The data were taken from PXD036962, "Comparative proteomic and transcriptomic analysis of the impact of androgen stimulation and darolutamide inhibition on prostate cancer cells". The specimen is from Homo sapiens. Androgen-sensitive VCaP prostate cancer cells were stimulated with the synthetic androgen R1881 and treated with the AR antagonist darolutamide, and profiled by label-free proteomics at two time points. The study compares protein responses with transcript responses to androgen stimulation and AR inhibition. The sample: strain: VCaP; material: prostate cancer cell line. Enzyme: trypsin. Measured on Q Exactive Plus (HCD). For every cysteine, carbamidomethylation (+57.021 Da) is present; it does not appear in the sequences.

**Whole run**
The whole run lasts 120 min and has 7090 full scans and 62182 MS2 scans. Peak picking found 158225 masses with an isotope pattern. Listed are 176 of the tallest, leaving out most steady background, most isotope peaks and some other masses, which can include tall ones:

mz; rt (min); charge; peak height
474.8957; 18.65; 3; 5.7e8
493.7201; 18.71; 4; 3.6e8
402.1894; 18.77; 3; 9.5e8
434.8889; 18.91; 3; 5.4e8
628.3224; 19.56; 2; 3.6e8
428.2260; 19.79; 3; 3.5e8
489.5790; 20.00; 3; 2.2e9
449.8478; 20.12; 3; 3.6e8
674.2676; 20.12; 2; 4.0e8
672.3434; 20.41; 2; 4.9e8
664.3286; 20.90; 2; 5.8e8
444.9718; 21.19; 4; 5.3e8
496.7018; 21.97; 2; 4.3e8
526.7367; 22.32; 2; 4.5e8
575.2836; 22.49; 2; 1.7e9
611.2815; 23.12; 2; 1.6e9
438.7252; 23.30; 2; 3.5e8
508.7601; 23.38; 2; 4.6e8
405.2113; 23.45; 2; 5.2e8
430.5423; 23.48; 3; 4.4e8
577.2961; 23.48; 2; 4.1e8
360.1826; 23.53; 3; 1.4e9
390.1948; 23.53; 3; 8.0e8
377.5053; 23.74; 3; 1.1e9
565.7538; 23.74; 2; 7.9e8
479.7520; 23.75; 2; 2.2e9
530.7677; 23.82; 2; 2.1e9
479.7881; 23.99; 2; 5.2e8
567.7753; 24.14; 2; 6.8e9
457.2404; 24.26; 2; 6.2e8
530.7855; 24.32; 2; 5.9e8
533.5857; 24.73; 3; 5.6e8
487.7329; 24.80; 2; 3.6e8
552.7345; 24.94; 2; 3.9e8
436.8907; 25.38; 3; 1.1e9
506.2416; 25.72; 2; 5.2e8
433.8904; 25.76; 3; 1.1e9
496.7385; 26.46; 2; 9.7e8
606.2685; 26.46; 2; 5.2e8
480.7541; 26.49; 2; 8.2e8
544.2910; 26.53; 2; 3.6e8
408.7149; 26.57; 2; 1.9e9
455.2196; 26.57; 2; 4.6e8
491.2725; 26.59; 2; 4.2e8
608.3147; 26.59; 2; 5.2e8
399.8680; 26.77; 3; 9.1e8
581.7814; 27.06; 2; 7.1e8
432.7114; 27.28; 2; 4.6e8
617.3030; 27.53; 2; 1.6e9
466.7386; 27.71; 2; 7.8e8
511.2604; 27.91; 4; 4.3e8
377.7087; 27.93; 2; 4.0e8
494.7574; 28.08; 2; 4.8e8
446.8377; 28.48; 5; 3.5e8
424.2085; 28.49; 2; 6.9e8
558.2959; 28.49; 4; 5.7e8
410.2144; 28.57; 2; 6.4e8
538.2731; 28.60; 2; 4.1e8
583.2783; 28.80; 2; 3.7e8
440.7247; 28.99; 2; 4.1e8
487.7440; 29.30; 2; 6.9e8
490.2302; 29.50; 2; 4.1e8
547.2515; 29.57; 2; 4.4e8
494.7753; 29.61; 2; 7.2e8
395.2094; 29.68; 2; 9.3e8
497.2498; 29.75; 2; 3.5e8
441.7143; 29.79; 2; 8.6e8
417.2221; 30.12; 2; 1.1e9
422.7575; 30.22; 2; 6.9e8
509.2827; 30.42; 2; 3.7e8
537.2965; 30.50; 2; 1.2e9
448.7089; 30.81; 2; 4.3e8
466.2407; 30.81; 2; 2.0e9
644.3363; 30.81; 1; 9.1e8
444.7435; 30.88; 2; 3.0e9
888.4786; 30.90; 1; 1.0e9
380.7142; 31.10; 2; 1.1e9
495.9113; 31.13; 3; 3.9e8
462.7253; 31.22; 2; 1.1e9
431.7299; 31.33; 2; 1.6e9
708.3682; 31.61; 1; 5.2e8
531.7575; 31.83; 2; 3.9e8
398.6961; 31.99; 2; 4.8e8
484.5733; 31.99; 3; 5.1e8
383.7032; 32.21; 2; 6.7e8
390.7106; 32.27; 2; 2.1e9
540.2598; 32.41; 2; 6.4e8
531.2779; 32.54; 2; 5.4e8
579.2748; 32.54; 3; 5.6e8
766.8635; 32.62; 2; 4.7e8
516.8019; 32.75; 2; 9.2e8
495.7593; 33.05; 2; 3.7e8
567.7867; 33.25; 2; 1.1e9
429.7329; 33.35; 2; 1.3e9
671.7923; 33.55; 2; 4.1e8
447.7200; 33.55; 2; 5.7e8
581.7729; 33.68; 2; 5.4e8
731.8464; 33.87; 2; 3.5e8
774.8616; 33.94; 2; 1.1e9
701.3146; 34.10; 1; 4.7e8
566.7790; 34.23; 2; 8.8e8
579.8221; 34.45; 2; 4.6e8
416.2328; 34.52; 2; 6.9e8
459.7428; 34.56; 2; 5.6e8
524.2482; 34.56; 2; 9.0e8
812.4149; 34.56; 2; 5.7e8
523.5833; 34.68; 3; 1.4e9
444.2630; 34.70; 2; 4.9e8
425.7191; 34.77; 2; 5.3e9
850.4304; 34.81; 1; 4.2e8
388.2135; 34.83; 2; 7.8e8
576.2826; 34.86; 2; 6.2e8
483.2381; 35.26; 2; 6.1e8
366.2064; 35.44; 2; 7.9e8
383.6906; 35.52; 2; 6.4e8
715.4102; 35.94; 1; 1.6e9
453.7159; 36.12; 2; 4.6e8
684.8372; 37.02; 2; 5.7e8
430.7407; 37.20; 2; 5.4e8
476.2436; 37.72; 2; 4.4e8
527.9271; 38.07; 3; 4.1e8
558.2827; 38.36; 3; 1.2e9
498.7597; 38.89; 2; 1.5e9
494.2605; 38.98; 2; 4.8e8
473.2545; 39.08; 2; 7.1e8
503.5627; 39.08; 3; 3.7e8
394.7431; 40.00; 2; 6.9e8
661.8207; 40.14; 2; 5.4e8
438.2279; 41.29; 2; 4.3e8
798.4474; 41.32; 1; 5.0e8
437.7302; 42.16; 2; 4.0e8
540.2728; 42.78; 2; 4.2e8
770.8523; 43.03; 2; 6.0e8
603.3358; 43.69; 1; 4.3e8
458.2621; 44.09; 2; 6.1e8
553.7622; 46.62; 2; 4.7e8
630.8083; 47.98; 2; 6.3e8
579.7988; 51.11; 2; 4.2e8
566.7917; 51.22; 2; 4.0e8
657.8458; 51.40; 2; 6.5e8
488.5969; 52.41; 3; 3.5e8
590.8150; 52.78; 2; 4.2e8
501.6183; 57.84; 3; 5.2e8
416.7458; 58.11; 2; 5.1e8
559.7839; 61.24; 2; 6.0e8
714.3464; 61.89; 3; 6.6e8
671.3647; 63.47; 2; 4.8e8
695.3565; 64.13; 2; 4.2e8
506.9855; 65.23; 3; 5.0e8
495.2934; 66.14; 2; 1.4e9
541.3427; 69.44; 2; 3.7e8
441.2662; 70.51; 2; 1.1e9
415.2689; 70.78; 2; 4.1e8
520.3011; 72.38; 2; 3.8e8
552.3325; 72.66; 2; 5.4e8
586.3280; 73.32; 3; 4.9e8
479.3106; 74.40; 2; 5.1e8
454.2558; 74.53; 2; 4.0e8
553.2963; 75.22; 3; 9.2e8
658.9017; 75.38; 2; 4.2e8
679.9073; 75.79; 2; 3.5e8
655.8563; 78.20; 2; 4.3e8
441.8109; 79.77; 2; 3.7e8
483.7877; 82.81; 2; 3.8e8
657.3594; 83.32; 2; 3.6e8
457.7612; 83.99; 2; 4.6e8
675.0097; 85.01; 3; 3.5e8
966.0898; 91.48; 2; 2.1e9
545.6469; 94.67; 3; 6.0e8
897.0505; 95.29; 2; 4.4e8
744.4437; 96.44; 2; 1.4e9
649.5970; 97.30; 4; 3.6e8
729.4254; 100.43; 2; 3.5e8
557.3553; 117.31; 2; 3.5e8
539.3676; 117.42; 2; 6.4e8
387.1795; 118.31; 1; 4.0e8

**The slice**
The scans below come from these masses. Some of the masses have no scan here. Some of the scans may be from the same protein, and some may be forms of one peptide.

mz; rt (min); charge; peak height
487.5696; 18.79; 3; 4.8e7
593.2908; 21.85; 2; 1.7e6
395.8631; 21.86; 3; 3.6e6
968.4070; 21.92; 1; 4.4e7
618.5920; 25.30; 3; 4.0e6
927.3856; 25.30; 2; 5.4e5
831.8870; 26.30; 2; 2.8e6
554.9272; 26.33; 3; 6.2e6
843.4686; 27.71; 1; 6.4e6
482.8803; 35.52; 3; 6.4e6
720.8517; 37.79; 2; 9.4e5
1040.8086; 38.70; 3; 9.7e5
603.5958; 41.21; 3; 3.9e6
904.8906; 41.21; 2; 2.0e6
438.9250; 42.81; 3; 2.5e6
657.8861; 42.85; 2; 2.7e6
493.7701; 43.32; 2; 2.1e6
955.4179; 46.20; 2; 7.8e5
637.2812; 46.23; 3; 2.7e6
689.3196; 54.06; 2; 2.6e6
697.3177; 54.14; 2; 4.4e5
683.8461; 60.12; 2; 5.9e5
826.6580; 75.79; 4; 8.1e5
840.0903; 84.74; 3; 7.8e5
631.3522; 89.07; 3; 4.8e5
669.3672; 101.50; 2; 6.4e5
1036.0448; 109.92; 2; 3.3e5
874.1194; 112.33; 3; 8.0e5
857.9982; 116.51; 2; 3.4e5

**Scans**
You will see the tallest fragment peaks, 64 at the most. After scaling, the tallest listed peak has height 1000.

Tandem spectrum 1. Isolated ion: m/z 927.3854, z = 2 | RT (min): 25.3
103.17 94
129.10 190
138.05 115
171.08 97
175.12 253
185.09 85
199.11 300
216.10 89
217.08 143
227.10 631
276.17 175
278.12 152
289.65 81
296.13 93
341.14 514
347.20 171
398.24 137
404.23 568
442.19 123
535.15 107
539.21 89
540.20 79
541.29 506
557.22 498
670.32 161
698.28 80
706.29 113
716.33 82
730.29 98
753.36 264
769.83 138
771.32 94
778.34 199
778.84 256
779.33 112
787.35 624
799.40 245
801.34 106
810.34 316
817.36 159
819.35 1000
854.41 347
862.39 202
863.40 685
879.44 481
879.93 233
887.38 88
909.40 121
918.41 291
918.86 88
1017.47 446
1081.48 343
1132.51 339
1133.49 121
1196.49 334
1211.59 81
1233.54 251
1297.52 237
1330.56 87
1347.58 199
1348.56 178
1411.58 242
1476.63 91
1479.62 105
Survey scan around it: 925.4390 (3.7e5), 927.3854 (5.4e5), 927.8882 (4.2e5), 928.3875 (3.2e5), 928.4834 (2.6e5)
What each peak is: 175.12 -> y(1) +R, 276.17 -> y(2) +T, 347.20 -> y(3) +A, 404.23 -> y(4) +G, 541.29 -> y(5) +H, 670.32 -> y(6) +E, 817.36 -> y(7) +M[+15.9949], 918.41 -> y(8) +T, 1081.48 -> y(9) +Y, 1196.49 -> y(10) +D, 1411.58 -> y(12) +NT, 706.29 -> y(12)++, 819.35 -> y(14)++ +PE, 217.08 -> b(2) +TD, 557.22 -> b(5) +PEN, 753.36 -> y(7)-CH4SO, 854.41 -> y(8)-CH4SO, 1017.47 -> y(9)-CH4SO, 1132.51 -> y(10)-CH4SO, 1476.63 -> y(13)-CH4SO, 787.35 -> y(14)-CH4SO++, 810.34 -> y(14)-H2O++, 296.13 -> b(3)-H2O, 539.21 -> b(5)-H2O, 540.20 -> b(5)-NH3, 918.86 -> precursor-NH3++, 341.14 -> internal PEN, 442.19 -> internal PENT
Interpretation: TDPENTDYTM[+15.9949]EHGATR (very strong, 99%)

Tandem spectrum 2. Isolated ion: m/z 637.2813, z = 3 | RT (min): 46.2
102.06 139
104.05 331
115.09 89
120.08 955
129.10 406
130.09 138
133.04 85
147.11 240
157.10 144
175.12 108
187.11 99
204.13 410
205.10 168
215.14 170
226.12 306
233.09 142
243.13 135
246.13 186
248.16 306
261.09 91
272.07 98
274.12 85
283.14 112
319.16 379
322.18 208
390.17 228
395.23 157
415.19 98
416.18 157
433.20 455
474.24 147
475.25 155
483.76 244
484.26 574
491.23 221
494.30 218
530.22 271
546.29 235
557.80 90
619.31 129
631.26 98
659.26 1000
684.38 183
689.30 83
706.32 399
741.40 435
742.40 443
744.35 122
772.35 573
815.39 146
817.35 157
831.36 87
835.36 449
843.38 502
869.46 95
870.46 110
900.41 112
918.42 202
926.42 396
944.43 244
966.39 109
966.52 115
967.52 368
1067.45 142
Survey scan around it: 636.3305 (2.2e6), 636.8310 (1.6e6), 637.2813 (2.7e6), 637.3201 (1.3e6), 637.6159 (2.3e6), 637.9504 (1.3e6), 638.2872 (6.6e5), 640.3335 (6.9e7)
What each peak is: 147.11 -> y(1) +K, 204.13 -> y(2) +G, 319.16 -> y(3) +N[+0.9840], 433.20 -> y(4) +N, 546.29 -> y(5) +I, 706.32 -> y(6) +C, 835.36 -> y(7) +E, 1067.45 -> y(9) +TM, 415.19 -> b(3) +ERE, 530.22 -> b(4) +D, 659.26 -> b(5) +E, 772.35 -> b(6) +I, 843.38 -> b(7) +A, 944.43 -> b(8) +T, 129.10 -> y(1)-H2O, 130.09 -> y(1)-NH3, 187.11 -> y(2)-NH3, 416.18 -> y(4)-NH3, 689.30 -> y(6)-NH3, 817.35 -> y(7)-H2O, 926.42 -> b(8)-H2O, 102.06 -> a(1), 631.26 -> a(5), 744.35 -> a(6), 815.39 -> a(7), 205.10 -> internal TM-CO, 215.14 -> internal EI-CO, 233.09 -> internal TM, 243.13 -> internal EI, 246.13 -> internal CI-CO, 261.09 -> internal ME, 274.12 -> internal CI, 104.05 -> imm M, 133.04 -> imm C(cam)
Interpretation: EREDEIATMECINN[+0.9840]GK (very strong, 99%)

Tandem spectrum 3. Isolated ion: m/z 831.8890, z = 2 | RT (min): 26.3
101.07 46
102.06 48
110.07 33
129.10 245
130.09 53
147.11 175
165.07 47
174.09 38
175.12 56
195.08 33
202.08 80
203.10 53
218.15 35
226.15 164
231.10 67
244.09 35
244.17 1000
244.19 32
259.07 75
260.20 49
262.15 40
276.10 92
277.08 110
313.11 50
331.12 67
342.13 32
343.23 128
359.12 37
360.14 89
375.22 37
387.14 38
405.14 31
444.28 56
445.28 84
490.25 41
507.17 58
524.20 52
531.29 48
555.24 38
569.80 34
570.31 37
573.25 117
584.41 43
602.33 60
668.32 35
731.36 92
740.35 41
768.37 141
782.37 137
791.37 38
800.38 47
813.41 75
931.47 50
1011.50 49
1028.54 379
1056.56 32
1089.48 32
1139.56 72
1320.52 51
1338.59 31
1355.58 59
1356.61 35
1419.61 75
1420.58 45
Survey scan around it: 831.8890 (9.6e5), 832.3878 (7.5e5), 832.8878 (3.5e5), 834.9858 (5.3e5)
What each peak is: 147.11 -> y(1) +K, 244.17 -> y(2) +P, 343.23 -> y(3) +V, 584.41 -> y(5) +KI, 1056.56 -> y(9), 202.08 -> b(2) +NS, 331.12 -> b(3) +E, 1320.52 -> b(11), 1419.61 -> b(12) +V, 129.10 -> y(1)-H2O, 130.09 -> y(1)-NH3, 226.15 -> y(2)-H2O, 313.11 -> b(3)-H2O, 174.09 -> a(2), 359.12 -> internal END, 102.06 -> imm E
Interpretation: NSEM[+15.9949]ENENDKIVPK (strong, 95%)
Looks chimeric with: TEEM[+15.9949]QPTVEANQAAK/2 at m/z 831.89, with 218.15 -> y(2), 231.10 -> b(2), 360.14 -> b(3), 507.17 -> b(4), 531.29 -> y(5), 602.33 -> y(6), 731.36 -> y(7), 1028.54 -> y(10)

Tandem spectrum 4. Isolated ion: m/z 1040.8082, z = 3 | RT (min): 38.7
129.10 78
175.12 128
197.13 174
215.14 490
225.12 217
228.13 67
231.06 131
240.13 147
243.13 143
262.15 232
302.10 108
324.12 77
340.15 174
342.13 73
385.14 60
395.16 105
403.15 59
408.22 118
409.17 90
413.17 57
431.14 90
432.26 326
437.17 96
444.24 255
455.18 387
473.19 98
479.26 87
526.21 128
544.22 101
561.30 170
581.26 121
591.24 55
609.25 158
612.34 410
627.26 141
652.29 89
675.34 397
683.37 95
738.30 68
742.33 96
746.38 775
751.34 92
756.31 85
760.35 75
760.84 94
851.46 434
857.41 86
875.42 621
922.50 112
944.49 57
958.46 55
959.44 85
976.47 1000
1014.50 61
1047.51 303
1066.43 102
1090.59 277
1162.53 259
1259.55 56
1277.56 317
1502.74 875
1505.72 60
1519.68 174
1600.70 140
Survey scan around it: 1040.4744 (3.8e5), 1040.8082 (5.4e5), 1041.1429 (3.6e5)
What each peak is: no assignments
Interpretation: no peptide assigned

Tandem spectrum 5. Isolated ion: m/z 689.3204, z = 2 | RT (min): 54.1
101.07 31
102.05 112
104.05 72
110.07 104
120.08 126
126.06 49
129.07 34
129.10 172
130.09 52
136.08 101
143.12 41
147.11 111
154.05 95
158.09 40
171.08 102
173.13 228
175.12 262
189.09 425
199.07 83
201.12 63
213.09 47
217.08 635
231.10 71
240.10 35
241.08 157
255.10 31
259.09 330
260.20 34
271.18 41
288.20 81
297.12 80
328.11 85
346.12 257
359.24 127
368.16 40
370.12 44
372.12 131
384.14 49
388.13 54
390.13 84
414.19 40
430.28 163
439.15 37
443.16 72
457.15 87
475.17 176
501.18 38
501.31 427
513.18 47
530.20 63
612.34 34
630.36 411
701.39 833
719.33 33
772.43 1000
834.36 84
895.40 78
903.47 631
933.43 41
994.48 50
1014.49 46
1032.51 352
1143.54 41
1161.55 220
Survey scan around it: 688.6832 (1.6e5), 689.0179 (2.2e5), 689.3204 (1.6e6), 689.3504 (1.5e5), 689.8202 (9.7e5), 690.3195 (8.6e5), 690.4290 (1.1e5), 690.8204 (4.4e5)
What each peak is: 175.12 -> y(1) +R, 288.20 -> y(2) +L, 359.24 -> y(3) +A, 430.28 -> y(4) +A, 501.31 -> y(5) +A, 630.36 -> y(6) +E, 701.39 -> y(7) +A, 772.43 -> y(8) +A, 903.47 -> y(9) +M, 1032.51 -> y(10) +E, 1161.55 -> y(11) +E, 217.08 -> b(2) +SE, 346.12 -> b(3) +E, 475.17 -> b(4) +E, 158.09 -> y(1)-NH3, 271.18 -> y(2)-NH3, 612.34 -> y(6)-H2O, 1014.49 -> y(10)-H2O, 1143.54 -> y(11)-H2O, 199.07 -> b(2)-H2O, 328.11 -> b(3)-H2O, 457.15 -> b(4)-H2O, 189.09 -> a(2), 231.10 -> internal EE-CO, 241.08 -> internal EE-H2O, 259.09 -> internal EE, 370.12 -> internal EEE-H2O, 372.12 -> internal EEM-H2O, 388.13 -> internal EEE, 390.13 -> internal EEM, 102.05 -> imm E, 104.05 -> imm M
Interpretation: SEEEMAAEAAALR (very strong, 99%)

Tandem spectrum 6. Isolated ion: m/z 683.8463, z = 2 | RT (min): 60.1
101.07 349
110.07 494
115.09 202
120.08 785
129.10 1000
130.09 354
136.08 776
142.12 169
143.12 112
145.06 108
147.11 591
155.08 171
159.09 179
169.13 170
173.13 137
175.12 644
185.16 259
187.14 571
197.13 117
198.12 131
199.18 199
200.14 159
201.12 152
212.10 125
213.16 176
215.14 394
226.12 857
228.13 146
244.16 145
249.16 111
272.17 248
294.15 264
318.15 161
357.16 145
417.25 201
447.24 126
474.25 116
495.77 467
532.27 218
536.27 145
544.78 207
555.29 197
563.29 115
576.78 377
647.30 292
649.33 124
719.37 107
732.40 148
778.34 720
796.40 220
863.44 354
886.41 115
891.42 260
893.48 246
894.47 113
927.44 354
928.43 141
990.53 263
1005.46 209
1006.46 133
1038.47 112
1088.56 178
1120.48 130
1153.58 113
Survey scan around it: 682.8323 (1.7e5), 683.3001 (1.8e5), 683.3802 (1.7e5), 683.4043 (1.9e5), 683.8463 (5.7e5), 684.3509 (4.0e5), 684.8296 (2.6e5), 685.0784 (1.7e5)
What each peak is: 147.11 -> y(1) +K, 294.15 -> y(2) +M[+15.9949], 649.33 -> y(5) +NQL, 796.40 -> y(6) +F, 927.44 -> y(7) +M, 576.78 -> y(9)++ +PQ, 215.14 -> b(2) +LT, 129.10 -> y(1)-H2O, 130.09 -> y(1)-NH3, 732.40 -> y(6)-CH4SO, 863.44 -> y(7)-CH4SO, 1038.47 -> y(8)-NH3, 1088.56 -> y(9)-CH4SO, 544.78 -> y(9)-CH4SO++, 197.13 -> b(2)-H2O, 187.14 -> a(2), 357.16 -> internal PQM, 101.07 -> imm Q, 120.08 -> imm F
Interpretation: LTPQMFNQLM[+15.9949]K (very strong, 99%)

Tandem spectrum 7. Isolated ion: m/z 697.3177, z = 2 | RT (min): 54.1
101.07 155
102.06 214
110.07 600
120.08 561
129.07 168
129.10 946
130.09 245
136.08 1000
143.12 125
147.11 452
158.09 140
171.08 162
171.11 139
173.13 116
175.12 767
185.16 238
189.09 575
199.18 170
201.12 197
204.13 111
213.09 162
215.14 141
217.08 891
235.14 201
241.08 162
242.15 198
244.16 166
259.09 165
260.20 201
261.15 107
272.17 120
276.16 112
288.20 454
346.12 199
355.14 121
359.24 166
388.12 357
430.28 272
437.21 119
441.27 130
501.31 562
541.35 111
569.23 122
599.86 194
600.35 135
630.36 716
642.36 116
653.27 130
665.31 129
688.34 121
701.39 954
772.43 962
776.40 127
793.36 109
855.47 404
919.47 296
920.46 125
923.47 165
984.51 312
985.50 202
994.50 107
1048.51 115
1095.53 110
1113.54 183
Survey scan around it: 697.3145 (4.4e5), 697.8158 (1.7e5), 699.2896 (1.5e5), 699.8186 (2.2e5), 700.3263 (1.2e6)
Compared with scan 5, the neutral mass is about 15.99 Da heavier. Shared peaks include that scan's y(1), y(2), y(3), y(4), y(5), y(6), y(7) and y(8). Moved by the same mass: scan 5's y(9) to 919.47, y(10) to 1048.51.
What each peak is: 175.12 -> y(1) +R, 288.20 -> y(2) +L, 359.24 -> y(3) +A, 430.28 -> y(4) +A, 501.31 -> y(5) +A, 630.36 -> y(6) +E, 701.39 -> y(7) +A, 772.43 -> y(8) +A, 919.47 -> y(9) +M[+15.9949], 1048.51 -> y(10) +E, 217.08 -> b(2) +SE, 346.12 -> b(3) +E, 158.09 -> y(1)-NH3, 855.47 -> y(9)-CH4SO, 984.51 -> y(10)-CH4SO, 189.09 -> a(2), 665.31 -> precursor-CH4SO++, 102.06 -> imm E
Interpretation: SEEEM[+15.9949]AAEAAALR (very strong, 99%)

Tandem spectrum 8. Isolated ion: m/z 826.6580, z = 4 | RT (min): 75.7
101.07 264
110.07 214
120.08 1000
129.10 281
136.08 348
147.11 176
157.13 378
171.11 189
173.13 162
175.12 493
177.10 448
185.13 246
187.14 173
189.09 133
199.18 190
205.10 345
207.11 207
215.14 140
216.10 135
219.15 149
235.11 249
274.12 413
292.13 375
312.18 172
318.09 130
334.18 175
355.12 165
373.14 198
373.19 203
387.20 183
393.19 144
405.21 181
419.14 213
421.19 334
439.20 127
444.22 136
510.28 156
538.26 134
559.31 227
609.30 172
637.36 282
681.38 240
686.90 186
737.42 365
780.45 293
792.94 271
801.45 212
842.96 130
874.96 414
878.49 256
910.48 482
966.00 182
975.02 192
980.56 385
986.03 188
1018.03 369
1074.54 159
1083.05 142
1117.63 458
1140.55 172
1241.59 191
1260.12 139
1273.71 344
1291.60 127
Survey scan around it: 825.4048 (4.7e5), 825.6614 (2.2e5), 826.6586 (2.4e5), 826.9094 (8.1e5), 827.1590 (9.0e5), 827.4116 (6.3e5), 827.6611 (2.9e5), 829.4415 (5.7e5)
What each peak is: 175.12 -> y(1) +R, 312.18 -> y(2) +H, 681.38 -> y(5) +QQL, 780.45 -> y(6) +V, 980.56 -> y(8) +SI, 1117.63 -> y(9) +H, 559.31 -> y(9)++, 1273.71 -> y(11) +GV, 637.36 -> y(11)++, 686.90 -> y(12)++ +V, 737.42 -> y(13)++ +T, 801.45 -> y(14)++ +Q, 874.96 -> y(15)++ +M[+15.9949], 1018.03 -> y(18)++ +SQA, 1291.60 -> y(23)++, 205.10 -> b(2) +GF, 292.13 -> b(3) +S, 439.20 -> b(4) +F, 538.26 -> b(5) +V, 609.30 -> b(6) +A, 792.94 -> y(14)-NH3++, 842.96 -> y(15)-CH4SO++, 966.00 -> y(17)-NH3++, 986.03 -> y(18)-CH4SO++, 274.12 -> b(3)-H2O, 421.19 -> b(4)-H2O, 177.10 -> a(2), 157.13 -> internal AI-CO, 171.11 -> internal VA, 185.13 -> internal AI, 187.14 -> internal IT-CO, 189.09 -> internal TS, 207.11 -> internal FS-CO, 215.14 -> internal IT, 216.10 -> internal SQ, 235.11 -> internal FS, 318.09 -> internal SDD, 334.18 -> internal SFV, 405.21 -> internal SFVA, 419.14 -> internal TSDD, 101.07 -> imm Q, 110.07 -> imm H, 120.08 -> imm F
Interpretation: GFSFVAITSDDESQAM[+15.9949]QTVGVHSIVQQLHR (very strong, 98%)

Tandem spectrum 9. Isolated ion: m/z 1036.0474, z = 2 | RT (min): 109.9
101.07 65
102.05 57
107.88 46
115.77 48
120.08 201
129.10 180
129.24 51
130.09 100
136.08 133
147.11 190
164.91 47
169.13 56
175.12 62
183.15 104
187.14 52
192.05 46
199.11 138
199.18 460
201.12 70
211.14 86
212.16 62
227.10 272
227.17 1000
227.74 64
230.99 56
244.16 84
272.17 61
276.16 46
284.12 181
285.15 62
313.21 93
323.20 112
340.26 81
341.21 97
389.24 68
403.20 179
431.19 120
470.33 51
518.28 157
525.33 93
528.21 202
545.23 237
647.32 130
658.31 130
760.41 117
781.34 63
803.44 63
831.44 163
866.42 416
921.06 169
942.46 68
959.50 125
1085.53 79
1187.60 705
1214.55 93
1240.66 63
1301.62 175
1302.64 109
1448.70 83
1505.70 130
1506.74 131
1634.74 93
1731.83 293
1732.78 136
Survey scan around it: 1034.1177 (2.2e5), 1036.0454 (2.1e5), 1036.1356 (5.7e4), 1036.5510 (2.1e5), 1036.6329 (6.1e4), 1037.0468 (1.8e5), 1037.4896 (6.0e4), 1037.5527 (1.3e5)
What each peak is: 147.11 -> y(1) +K, 389.24 -> y(3) +LE, 518.28 -> y(4) +E, 647.32 -> y(5) +E, 760.41 -> y(6) +L, 831.44 -> y(7) +A, 959.50 -> y(8) +Q, 1187.60 -> y(10) +PM, 1301.62 -> y(11) +N, 1448.70 -> y(12) +F, 1731.83 -> y(15) +PEG, 866.42 -> y(15)++, 227.17 -> b(2) +IL, 340.26 -> b(3) +L, 1240.66 -> b(11), 129.10 -> y(1)-H2O, 130.09 -> y(1)-NH3, 199.18 -> a(2), 183.15 -> internal LP-CO, 199.11 -> internal PE-CO, 211.14 -> internal LP, 227.10 -> internal PE, 284.12 -> internal PEG, 431.19 -> internal PEGF, 545.23 -> internal PEGFN, 101.07 -> imm Q, 102.05 -> imm E, 120.08 -> imm F
Interpretation: ILLPEGFNPMQALEELEK (very strong, 99%)

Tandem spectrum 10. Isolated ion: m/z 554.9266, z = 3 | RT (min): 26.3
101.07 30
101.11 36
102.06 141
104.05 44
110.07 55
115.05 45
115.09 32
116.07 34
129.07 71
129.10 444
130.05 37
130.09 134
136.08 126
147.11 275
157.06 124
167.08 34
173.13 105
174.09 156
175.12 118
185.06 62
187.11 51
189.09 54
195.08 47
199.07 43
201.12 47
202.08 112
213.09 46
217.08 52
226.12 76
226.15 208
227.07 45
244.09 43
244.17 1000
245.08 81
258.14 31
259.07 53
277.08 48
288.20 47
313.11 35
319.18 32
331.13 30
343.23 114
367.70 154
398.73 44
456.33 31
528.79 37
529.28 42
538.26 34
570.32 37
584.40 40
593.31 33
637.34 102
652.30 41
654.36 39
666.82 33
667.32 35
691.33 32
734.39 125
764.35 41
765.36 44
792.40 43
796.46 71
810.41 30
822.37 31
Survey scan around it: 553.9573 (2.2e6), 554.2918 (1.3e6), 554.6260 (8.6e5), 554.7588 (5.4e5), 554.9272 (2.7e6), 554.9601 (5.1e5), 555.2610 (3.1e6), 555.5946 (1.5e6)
Same neutral mass as scan 3, in a different charge state and at about the same time. Recurring here: scan 3's b(2), b(3), y(1), y(2) and y(3).
What each peak is: 147.11 -> y(1) +K, 244.17 -> y(2) +P, 343.23 -> y(3) +V, 528.79 -> y(9)++, 593.31 -> y(10)++ +E, 666.82 -> y(11)++ +M[+15.9949], 202.08 -> b(2) +NS, 331.13 -> b(3) +E, 129.10 -> y(1)-H2O, 130.09 -> y(1)-NH3, 226.15 -> y(2)-H2O, 796.46 -> y(7)-NH3, 398.73 -> y(7)-NH3++, 185.06 -> b(2)-NH3, 313.11 -> b(3)-H2O, 174.09 -> a(2), 189.09 -> internal SE-CO, 199.07 -> internal SE-H2O, 217.08 -> internal SE, 244.09 -> internal EN, 259.07 -> internal EM[+15.9949]-H2O, 277.08 -> internal EM[+15.9949], 101.11 -> imm K, 102.06 -> imm E, 104.05 -> imm M, 529.28 -> y(9)++ 13C
Interpretation: NSEM[+15.9949]ENENDKIVPK (very strong, 99%)

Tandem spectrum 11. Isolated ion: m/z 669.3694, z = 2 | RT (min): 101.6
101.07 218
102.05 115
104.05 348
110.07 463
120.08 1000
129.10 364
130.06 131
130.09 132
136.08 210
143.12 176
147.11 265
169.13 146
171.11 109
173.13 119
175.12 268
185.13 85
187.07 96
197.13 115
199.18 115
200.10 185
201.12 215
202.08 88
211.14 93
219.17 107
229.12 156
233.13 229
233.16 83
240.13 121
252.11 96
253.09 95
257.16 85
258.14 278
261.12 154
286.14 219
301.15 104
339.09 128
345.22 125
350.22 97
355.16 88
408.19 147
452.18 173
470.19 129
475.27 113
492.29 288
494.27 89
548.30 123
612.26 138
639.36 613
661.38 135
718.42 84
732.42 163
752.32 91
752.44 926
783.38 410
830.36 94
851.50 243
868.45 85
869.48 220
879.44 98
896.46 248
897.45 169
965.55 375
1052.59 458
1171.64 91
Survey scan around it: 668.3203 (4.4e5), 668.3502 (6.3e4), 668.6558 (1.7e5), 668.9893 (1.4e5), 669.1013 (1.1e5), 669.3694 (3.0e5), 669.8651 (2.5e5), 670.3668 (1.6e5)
What each peak is: 175.12 -> y(1) +R, 345.22 -> y(3) +GL, 492.29 -> y(4) +F, 639.36 -> y(5) +F, 752.44 -> y(6) +L, 851.50 -> y(7) +V, 965.55 -> y(8) +N, 1052.59 -> y(9) +S, 286.14 -> b(3) +N[+0.9840]GL, 475.27 -> y(4)-NH3, 355.16 -> b(4)-H2O, 470.19 -> b(5)-NH3, 258.14 -> a(3), 301.15 -> internal SNV, 120.08 -> imm F
Interpretation: N[+0.9840]GLSNVLFFGLR (strong, 95%)

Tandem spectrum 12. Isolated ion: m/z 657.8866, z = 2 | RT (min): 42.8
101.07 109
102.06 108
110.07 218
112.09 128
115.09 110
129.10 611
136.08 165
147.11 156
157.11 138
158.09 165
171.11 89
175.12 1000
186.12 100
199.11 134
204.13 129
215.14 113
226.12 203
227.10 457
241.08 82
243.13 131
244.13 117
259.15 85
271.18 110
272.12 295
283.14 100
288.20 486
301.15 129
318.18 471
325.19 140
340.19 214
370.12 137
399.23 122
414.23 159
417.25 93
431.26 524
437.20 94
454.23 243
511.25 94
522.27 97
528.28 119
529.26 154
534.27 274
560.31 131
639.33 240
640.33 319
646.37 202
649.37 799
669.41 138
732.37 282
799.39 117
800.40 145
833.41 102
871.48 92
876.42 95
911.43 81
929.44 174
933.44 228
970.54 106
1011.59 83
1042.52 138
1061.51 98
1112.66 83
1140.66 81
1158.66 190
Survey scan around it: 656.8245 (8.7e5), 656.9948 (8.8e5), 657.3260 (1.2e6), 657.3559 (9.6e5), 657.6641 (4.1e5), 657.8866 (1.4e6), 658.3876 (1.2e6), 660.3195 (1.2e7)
What each peak is: 175.12 -> y(1) +R, 669.41 -> y(6), 399.23 -> y(7)++ +Q, 1011.59 -> y(9) +LT, 1158.66 -> y(10) +F, 646.37 -> b(5), 871.48 -> b(7) +PQ, 970.54 -> b(8) +V, 1140.66 -> b(10) +VA, 157.11 -> y(1)-H2O, 158.09 -> y(1)-NH3, 1112.66 -> a(10), 649.37 -> precursor-NH3++, 325.19 -> internal PQV, 101.07 -> imm Q, 112.09 -> imm R-NH3
Interpretation: RFLTQPQVVAR (very strong, 99%)

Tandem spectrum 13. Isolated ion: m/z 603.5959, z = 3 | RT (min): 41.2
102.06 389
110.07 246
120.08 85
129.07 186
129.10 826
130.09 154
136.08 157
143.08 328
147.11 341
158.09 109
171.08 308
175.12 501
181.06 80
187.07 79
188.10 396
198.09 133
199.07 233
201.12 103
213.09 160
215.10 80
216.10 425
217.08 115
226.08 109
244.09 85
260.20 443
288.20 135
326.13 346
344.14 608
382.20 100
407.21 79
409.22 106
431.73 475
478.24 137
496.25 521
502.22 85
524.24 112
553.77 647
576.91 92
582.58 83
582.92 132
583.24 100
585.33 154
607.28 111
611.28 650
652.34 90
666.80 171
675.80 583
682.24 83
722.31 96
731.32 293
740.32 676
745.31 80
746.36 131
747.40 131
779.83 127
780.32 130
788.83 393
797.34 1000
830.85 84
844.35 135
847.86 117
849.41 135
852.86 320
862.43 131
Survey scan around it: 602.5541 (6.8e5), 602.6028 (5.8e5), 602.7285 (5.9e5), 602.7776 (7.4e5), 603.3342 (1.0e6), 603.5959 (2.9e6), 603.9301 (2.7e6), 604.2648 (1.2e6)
What each peak is: 175.12 -> y(1) +R, 407.21 -> y(3) +MT, 478.24 -> y(4) +A, 607.28 -> y(5) +E, 382.20 -> y(6)++ +R, 431.73 -> y(7)++ +V, 496.25 -> y(8)++ +E, 553.77 -> y(9)++ +D, 611.28 -> y(10)++ +D, 675.80 -> y(11)++ +E, 740.32 -> y(12)++ +E, 797.34 -> y(13)++ +N, 847.86 -> y(14)++ +T, 216.10 -> b(2) +NT, 158.09 -> y(1)-NH3, 746.36 -> y(6)-NH3, 666.80 -> y(11)-H2O++, 731.32 -> y(12)-H2O++, 788.83 -> y(13)-NH3++, 198.09 -> b(2)-H2O, 199.07 -> b(2)-NH3, 188.10 -> a(2), 226.08 -> internal NE-H2O, 244.09 -> internal NE, 326.13 -> internal DEV-H2O, 344.14 -> internal DEV, 102.06 -> imm E
Interpretation: NTNEEDDEVREAMTR (very strong, 99%)

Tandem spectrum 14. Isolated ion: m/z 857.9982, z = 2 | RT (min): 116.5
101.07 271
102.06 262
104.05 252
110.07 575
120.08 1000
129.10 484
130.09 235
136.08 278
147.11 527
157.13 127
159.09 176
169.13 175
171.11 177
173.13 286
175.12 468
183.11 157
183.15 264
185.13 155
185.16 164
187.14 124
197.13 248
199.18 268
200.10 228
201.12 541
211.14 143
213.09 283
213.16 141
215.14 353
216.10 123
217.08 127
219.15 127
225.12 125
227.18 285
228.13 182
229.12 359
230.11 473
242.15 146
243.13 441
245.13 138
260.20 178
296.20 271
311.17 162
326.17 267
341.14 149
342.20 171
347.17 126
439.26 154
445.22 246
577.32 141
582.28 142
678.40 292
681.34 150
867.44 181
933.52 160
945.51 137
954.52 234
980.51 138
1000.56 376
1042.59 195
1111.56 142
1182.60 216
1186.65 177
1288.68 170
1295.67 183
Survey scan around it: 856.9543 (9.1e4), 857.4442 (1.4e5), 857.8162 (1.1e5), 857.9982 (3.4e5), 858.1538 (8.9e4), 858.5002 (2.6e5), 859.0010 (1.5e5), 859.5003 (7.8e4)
What each peak is: 147.11 -> y(1) +K, 260.20 -> y(2) +L, 1042.59 -> y(9), 243.13 -> b(2) +EL, 342.20 -> b(3) +V, 129.10 -> y(1)-H2O, 130.09 -> y(1)-NH3, 225.12 -> b(2)-H2O, 102.06 -> a(1), 215.14 -> a(2), 228.13 -> internal GAV, 242.15 -> internal LGA, 101.07 -> imm Q, 120.08 -> imm F, 159.09 -> imm W
Interpretation: ELVFALWQQLGAVLK (strong, 90%)

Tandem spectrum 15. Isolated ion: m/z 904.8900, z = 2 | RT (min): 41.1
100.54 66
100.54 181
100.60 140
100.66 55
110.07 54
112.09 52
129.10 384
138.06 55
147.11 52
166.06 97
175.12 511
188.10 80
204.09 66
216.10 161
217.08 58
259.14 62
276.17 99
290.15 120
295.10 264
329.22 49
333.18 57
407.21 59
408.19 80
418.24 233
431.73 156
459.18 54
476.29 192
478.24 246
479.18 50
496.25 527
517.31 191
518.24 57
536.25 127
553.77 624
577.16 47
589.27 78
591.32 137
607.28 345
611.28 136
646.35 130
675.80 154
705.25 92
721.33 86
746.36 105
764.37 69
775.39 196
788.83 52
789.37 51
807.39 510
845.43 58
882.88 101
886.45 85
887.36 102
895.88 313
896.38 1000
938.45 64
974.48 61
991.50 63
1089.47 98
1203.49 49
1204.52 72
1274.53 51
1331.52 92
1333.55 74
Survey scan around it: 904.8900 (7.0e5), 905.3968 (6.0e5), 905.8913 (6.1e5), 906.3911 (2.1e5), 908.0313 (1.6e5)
Same neutral mass as scan 13, in a different charge state and at about the same time. Shared peaks include scan 13's y(1), y(3), y(4), y(7)++, y(8)++, y(9)++, y(10)++ and y(11)++.
What each peak is: 175.12 -> y(1) +R, 276.17 -> y(2) +T, 407.21 -> y(3) +M, 478.24 -> y(4) +A, 431.73 -> y(7)++ +VRE, 991.50 -> y(8) +E, 496.25 -> y(8)++, 553.77 -> y(9)++ +D, 611.28 -> y(10)++ +D, 675.80 -> y(11)++ +E, 216.10 -> b(2) +NT, 459.18 -> b(4) +NE, 1331.52 -> b(11), 259.14 -> y(2)-NH3, 589.27 -> y(5)-H2O, 746.36 -> y(6)-NH3, 845.43 -> y(7)-NH3, 974.48 -> y(8)-NH3, 1204.52 -> y(10)-NH3, 788.83 -> y(13)-NH3++, 188.10 -> a(2), 895.88 -> precursor-H2O++, 896.38 -> precursor-NH3++, 112.09 -> imm R-NH3
Interpretation: NTNEEDDEVREAMTR (very strong, 99%)

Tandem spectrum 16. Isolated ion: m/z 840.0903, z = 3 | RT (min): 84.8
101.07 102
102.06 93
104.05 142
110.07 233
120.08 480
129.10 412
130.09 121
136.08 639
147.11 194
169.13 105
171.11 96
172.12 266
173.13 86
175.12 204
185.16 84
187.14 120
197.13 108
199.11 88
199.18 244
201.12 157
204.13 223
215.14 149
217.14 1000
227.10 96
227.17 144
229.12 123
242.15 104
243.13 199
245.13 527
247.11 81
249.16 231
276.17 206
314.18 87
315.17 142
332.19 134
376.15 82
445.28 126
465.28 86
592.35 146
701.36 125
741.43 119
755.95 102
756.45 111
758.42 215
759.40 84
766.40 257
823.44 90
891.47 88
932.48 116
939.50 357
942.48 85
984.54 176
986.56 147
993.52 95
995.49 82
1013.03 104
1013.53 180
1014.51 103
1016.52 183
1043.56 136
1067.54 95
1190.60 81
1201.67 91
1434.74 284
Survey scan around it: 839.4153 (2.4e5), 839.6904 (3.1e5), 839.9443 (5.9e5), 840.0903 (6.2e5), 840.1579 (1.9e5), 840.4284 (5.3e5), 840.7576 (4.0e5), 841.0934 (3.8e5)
What each peak is: 147.11 -> y(1) +K, 204.13 -> y(2) +G, 332.19 -> y(3) +Q, 445.28 -> y(4) +L, 592.35 -> y(5) +F, 993.52 -> y(9), 1016.52 -> y(18)++, 245.13 -> b(2) +MI, 129.10 -> y(1)-H2O, 130.09 -> y(1)-NH3, 314.18 -> y(3)-H2O, 315.17 -> y(3)-NH3, 217.14 -> a(2), 101.07 -> imm Q, 102.06 -> imm E, 104.05 -> imm M, 120.08 -> imm F, 136.08 -> imm Y
Interpretation: MILELGEDGFKEYTSNVFLQGK (strong, 90%)

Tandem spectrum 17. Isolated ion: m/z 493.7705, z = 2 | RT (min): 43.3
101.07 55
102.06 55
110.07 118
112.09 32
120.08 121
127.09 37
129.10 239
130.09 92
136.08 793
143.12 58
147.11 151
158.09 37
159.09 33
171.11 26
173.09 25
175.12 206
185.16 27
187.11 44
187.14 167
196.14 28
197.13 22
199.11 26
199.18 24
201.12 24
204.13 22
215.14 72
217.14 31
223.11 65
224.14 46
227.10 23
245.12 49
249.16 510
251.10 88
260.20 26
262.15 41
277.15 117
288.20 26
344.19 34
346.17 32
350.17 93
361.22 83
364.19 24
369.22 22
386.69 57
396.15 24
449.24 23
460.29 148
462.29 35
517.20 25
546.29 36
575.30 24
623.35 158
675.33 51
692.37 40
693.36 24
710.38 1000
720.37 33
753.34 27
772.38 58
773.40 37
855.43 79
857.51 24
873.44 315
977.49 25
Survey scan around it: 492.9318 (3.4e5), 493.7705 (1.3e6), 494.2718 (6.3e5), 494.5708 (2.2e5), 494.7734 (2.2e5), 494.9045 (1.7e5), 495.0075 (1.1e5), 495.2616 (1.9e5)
What each peak is: 175.12 -> y(1) +R, 262.15 -> y(2) +S, 361.22 -> y(3) +V, 460.29 -> y(4) +V, 623.35 -> y(5) +Y, 710.38 -> y(6) +S, 873.44 -> y(7) +Y, 277.15 -> b(2) +IY, 364.19 -> b(3) +S, 158.09 -> y(1)-NH3, 245.12 -> y(2)-NH3, 344.19 -> y(3)-NH3, 692.37 -> y(6)-H2O, 855.43 -> y(7)-H2O, 346.17 -> b(3)-H2O, 249.16 -> a(2), 187.11 -> internal VS, 223.11 -> internal YS-CO, 251.10 -> internal YS, 350.17 -> internal SYV, 449.24 -> internal SYVV, 112.09 -> imm R-NH3, 136.08 -> imm Y
Interpretation: IYSYVVSR (very strong, 99%)

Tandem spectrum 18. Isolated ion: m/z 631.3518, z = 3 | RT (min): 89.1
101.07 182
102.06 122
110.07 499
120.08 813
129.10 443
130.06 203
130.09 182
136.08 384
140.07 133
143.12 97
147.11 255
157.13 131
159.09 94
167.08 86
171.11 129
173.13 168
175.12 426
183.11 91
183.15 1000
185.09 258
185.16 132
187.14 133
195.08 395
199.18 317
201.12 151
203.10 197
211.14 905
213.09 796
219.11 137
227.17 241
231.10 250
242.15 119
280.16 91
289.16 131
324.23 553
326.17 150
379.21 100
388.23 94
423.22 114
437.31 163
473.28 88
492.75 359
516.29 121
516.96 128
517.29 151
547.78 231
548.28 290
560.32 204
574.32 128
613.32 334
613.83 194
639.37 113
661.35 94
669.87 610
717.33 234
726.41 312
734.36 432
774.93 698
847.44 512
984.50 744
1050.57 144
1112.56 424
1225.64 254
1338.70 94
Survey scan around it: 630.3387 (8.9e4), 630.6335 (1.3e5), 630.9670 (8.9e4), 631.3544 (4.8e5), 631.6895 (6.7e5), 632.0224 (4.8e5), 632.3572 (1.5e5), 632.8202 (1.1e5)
What each peak is: 175.12 -> y(1) +R, 289.16 -> y(2) +N, 388.23 -> y(3) +V, 516.29 -> y(4) +Q, 734.36 -> y(5) +W[+31.9898], 847.44 -> y(6) +L, 984.50 -> y(7) +H, 492.75 -> y(7)++, 1112.56 -> y(8) +Q, 1225.64 -> y(9) +L, 613.32 -> y(9)++, 669.87 -> y(10)++ +L, 726.41 -> y(11)++ +L, 774.93 -> y(12)++ +P, 516.96 -> y(12)+++, 231.10 -> b(2) +ET, 717.33 -> y(5)-NH3, 548.28 -> y(8)-NH3++, 661.35 -> y(10)-NH3++, 213.09 -> b(2)-H2O, 326.17 -> b(3)-H2O, 423.22 -> b(4)-H2O, 102.06 -> a(1), 203.10 -> a(2), 183.15 -> internal LP-CO, 199.18 -> internal LL-CO, 211.14 -> internal LP, 227.17 -> internal LL, 242.15 -> internal LQ, 324.23 -> internal LPL, 379.21 -> internal LQH, 437.31 -> internal LPLL, 101.07 -> imm Q, 110.07 -> imm H, 159.09 -> imm W, 517.29 -> y(12)+++ 13C
Interpretation: ETLPLLLQHLW[+31.9898]QVNR (strong, 90%)

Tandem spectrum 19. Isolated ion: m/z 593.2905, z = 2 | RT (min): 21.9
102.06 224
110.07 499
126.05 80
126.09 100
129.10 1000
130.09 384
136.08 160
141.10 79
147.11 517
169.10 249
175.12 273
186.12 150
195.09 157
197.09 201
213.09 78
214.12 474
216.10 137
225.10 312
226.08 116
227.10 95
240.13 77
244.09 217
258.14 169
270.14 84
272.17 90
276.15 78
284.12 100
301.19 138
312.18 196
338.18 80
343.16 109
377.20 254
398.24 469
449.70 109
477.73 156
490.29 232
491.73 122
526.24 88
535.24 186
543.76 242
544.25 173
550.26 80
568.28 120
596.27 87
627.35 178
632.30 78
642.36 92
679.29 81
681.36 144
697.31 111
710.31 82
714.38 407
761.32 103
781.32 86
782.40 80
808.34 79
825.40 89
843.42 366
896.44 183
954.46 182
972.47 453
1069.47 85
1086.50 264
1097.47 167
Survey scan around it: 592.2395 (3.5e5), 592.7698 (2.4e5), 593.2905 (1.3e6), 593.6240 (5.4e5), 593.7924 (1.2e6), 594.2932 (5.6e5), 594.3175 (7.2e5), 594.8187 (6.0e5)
What each peak is: 147.11 -> y(1) +K, 276.15 -> y(2) +E, 377.20 -> y(3) +T, 490.29 -> y(4) +L, 627.35 -> y(5) +H, 714.38 -> y(6) +S, 843.42 -> y(7) +E, 972.47 -> y(8) +E, 1086.50 -> y(9) +N, 543.76 -> y(9)++, 214.12 -> b(2) +VN, 343.16 -> b(3) +E, 129.10 -> y(1)-H2O, 130.09 -> y(1)-NH3, 258.14 -> y(2)-H2O, 825.40 -> y(7)-H2O, 954.46 -> y(8)-H2O, 477.73 -> y(8)-H2O++, 1069.47 -> y(9)-NH3, 535.24 -> y(9)-NH3++, 197.09 -> b(2)-NH3, 186.12 -> a(2), 216.10 -> internal NE-CO, 225.10 -> internal SH, 226.08 -> internal NE-H2O, 244.09 -> internal NE, 338.18 -> internal SHL, 102.06 -> imm E, 110.07 -> imm H
Interpretation: VNEESHLTEK (very strong, 99%)

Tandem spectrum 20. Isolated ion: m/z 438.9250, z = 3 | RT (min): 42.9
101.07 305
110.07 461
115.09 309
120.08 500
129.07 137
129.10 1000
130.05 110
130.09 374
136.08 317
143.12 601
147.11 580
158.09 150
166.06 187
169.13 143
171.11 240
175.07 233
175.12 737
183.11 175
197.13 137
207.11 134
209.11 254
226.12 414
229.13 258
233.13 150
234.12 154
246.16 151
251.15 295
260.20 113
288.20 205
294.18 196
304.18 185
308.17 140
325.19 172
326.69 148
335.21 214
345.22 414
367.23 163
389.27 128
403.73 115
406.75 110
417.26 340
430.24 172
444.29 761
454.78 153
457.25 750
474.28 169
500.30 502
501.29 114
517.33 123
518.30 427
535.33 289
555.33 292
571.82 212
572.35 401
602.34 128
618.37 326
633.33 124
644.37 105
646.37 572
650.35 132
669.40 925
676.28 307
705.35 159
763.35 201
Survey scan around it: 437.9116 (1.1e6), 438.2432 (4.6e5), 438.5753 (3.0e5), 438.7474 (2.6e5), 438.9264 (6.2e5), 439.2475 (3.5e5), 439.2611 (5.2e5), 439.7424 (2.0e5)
The same neutral mass as scan 12, at another charge and at about the same time. The peaks in common include that scan's b(5), y(1) and y(6).
What each peak is: 175.12 -> y(1) +R, 246.16 -> y(2) +A, 345.22 -> y(3) +V, 444.29 -> y(4) +V, 572.35 -> y(5) +Q, 669.40 -> y(6) +P, 335.21 -> y(6)++, 304.18 -> b(2) +RF, 417.26 -> b(3) +L, 518.30 -> b(4) +T, 646.37 -> b(5) +Q, 158.09 -> y(1)-NH3, 229.13 -> y(2)-NH3, 555.33 -> y(5)-NH3, 326.69 -> y(6)-NH3++, 500.30 -> b(4)-H2O, 389.27 -> a(3), 618.37 -> a(5), 325.19 -> internal PQV, 101.07 -> imm Q, 120.08 -> imm F
Interpretation: RFLTQPQVVAR (very strong, 99%)

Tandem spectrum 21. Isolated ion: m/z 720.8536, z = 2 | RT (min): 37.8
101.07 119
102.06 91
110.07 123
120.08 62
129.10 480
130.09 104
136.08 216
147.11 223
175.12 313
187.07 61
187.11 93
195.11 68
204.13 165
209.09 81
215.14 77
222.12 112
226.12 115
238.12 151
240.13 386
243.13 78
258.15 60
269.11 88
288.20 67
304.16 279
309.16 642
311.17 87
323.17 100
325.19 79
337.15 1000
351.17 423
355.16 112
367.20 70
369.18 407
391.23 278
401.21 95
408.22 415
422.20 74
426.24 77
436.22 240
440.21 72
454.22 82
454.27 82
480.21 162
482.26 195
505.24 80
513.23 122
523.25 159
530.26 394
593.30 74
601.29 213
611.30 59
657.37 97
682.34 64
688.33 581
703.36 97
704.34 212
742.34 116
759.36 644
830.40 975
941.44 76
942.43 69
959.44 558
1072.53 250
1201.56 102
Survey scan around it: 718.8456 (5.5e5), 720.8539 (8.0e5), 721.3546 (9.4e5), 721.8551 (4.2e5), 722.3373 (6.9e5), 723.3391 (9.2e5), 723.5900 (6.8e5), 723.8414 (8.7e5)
What each peak is: 175.12 -> y(1) +R, 304.16 -> y(2) +E, 530.26 -> y(4) +PE, 601.29 -> y(5) +A, 688.33 -> y(6) +S, 759.36 -> y(7) +A, 830.40 -> y(8) +A, 959.44 -> y(9) +E, 1072.53 -> y(10) +L, 1201.56 -> y(11) +E, 240.13 -> b(2) +[-17.0265]-QK, 369.18 -> b(3) +E, 482.26 -> b(4) +L, 611.30 -> b(5) +E, 682.34 -> b(6) +A, 513.23 -> y(4)-NH3, 742.34 -> y(7)-NH3, 941.44 -> y(9)-H2O, 222.12 -> b(2)-H2O, 351.17 -> b(3)-H2O, 593.30 -> b(5)-H2O, 215.14 -> internal EL-CO, 243.13 -> internal EL, 258.15 -> internal KE, 101.07 -> imm Q, 102.06 -> imm E
Interpretation: [-17.0265]-QKELEAASAPEER (very strong, 99%)

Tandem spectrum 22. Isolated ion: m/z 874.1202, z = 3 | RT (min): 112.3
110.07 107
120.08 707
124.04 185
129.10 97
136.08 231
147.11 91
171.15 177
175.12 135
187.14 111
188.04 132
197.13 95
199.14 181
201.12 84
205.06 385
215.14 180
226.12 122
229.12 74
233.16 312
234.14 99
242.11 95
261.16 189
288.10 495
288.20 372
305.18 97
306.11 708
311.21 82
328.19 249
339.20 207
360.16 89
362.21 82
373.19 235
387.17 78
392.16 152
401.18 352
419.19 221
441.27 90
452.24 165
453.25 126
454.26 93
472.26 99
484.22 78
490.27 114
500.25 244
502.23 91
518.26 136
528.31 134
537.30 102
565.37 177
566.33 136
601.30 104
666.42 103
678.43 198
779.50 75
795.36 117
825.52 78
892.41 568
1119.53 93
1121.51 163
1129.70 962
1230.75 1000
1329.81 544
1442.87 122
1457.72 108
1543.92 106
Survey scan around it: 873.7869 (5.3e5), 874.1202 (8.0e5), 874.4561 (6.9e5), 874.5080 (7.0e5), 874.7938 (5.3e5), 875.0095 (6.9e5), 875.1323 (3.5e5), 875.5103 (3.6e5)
What each peak is: 147.11 -> y(1) +K, 234.14 -> y(2) +S, 199.14 -> b(2) +VV, 328.19 -> b(3) +E, 441.27 -> b(4) +L, 129.10 -> y(1)-H2O, 171.15 -> a(2), 110.07 -> imm H, 136.08 -> imm Y
Interpretation: VVELLASALM[+15.9949]DLVQGVYHENSTSK via the M+1 peak (moderate, 65%); other (very weak, 35%)

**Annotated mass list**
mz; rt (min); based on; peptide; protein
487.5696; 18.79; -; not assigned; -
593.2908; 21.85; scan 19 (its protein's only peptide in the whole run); VNEESHLTEK; DNAAF2 (rests on one peptide)
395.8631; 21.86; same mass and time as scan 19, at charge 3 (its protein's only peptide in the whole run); VNEESHLTEK; DNAAF2 (rests on one peptide)
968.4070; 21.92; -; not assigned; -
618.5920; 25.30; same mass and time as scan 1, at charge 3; TDPENTDYTM[+15.9949]EHGATR; YJU2
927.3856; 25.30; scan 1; TDPENTDYTM[+15.9949]EHGATR; YJU2
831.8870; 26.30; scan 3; NSEM[+15.9949]ENENDKIVPK; APPL2
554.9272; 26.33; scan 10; NSEM[+15.9949]ENENDKIVPK; APPL2
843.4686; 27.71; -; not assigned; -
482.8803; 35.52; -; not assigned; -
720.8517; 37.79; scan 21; [-17.0265]-QKELEAASAPEER; EIF4G3
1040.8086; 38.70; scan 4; not assigned; -
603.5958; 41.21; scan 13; NTNEEDDEVREAMTR; MRE11
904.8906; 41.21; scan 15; NTNEEDDEVREAMTR; MRE11
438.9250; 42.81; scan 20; RFLTQPQVVAR; SYNGR2
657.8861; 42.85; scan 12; RFLTQPQVVAR; SYNGR2
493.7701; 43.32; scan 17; IYSYVVSR; FAF2
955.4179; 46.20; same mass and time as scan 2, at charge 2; EREDEIATMECINN[+0.9840]GK; ALDH9A1
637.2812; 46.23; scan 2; EREDEIATMECINN[+0.9840]GK; ALDH9A1
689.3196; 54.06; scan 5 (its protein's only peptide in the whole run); SEEEMAAEAAALR; FHIT (rests on one peptide)
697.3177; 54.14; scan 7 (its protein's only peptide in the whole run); SEEEM[+15.9949]AAEAAALR; FHIT (rests on one peptide)
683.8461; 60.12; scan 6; LTPQMFNQLM[+15.9949]K; EIF4G3
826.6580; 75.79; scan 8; GFSFVAITSDDESQAM[+15.9949]QTVGVHSIVQQLHR; RPS6KA3
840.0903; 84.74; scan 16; MILELGEDGFKEYTSNVFLQGK; MGME1
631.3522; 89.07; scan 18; ETLPLLLQHLW[+31.9898]QVNR; MMS19
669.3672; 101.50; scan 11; N[+0.9840]GLSNVLFFGLR; SLC25A51 (or a close relative)
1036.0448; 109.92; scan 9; ILLPEGFNPMQALEELEK; WDR81
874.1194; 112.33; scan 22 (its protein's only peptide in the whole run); VVELLASALM[+15.9949]DLVQGVYHENSTSK via the M+1 peak (uncertain); PDSS2, if the peptide is right (rests on one peptide)
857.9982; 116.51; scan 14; ELVFALWQQLGAVLK; WDR81

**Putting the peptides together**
- Scans 6 and 21: 2 peptides of Eukaryotic translation initiation factor 4 gamma 3 (EIF4G3, O43432). These scans cover residues 765-775 and 859-871 of its 1585 residues.
- Scans 9 and 14: 2 peptides of WD repeat-containing protein 81 (WDR81, Q562E7). These scans cover residues 719-736 and 900-914 of its 1941 residues.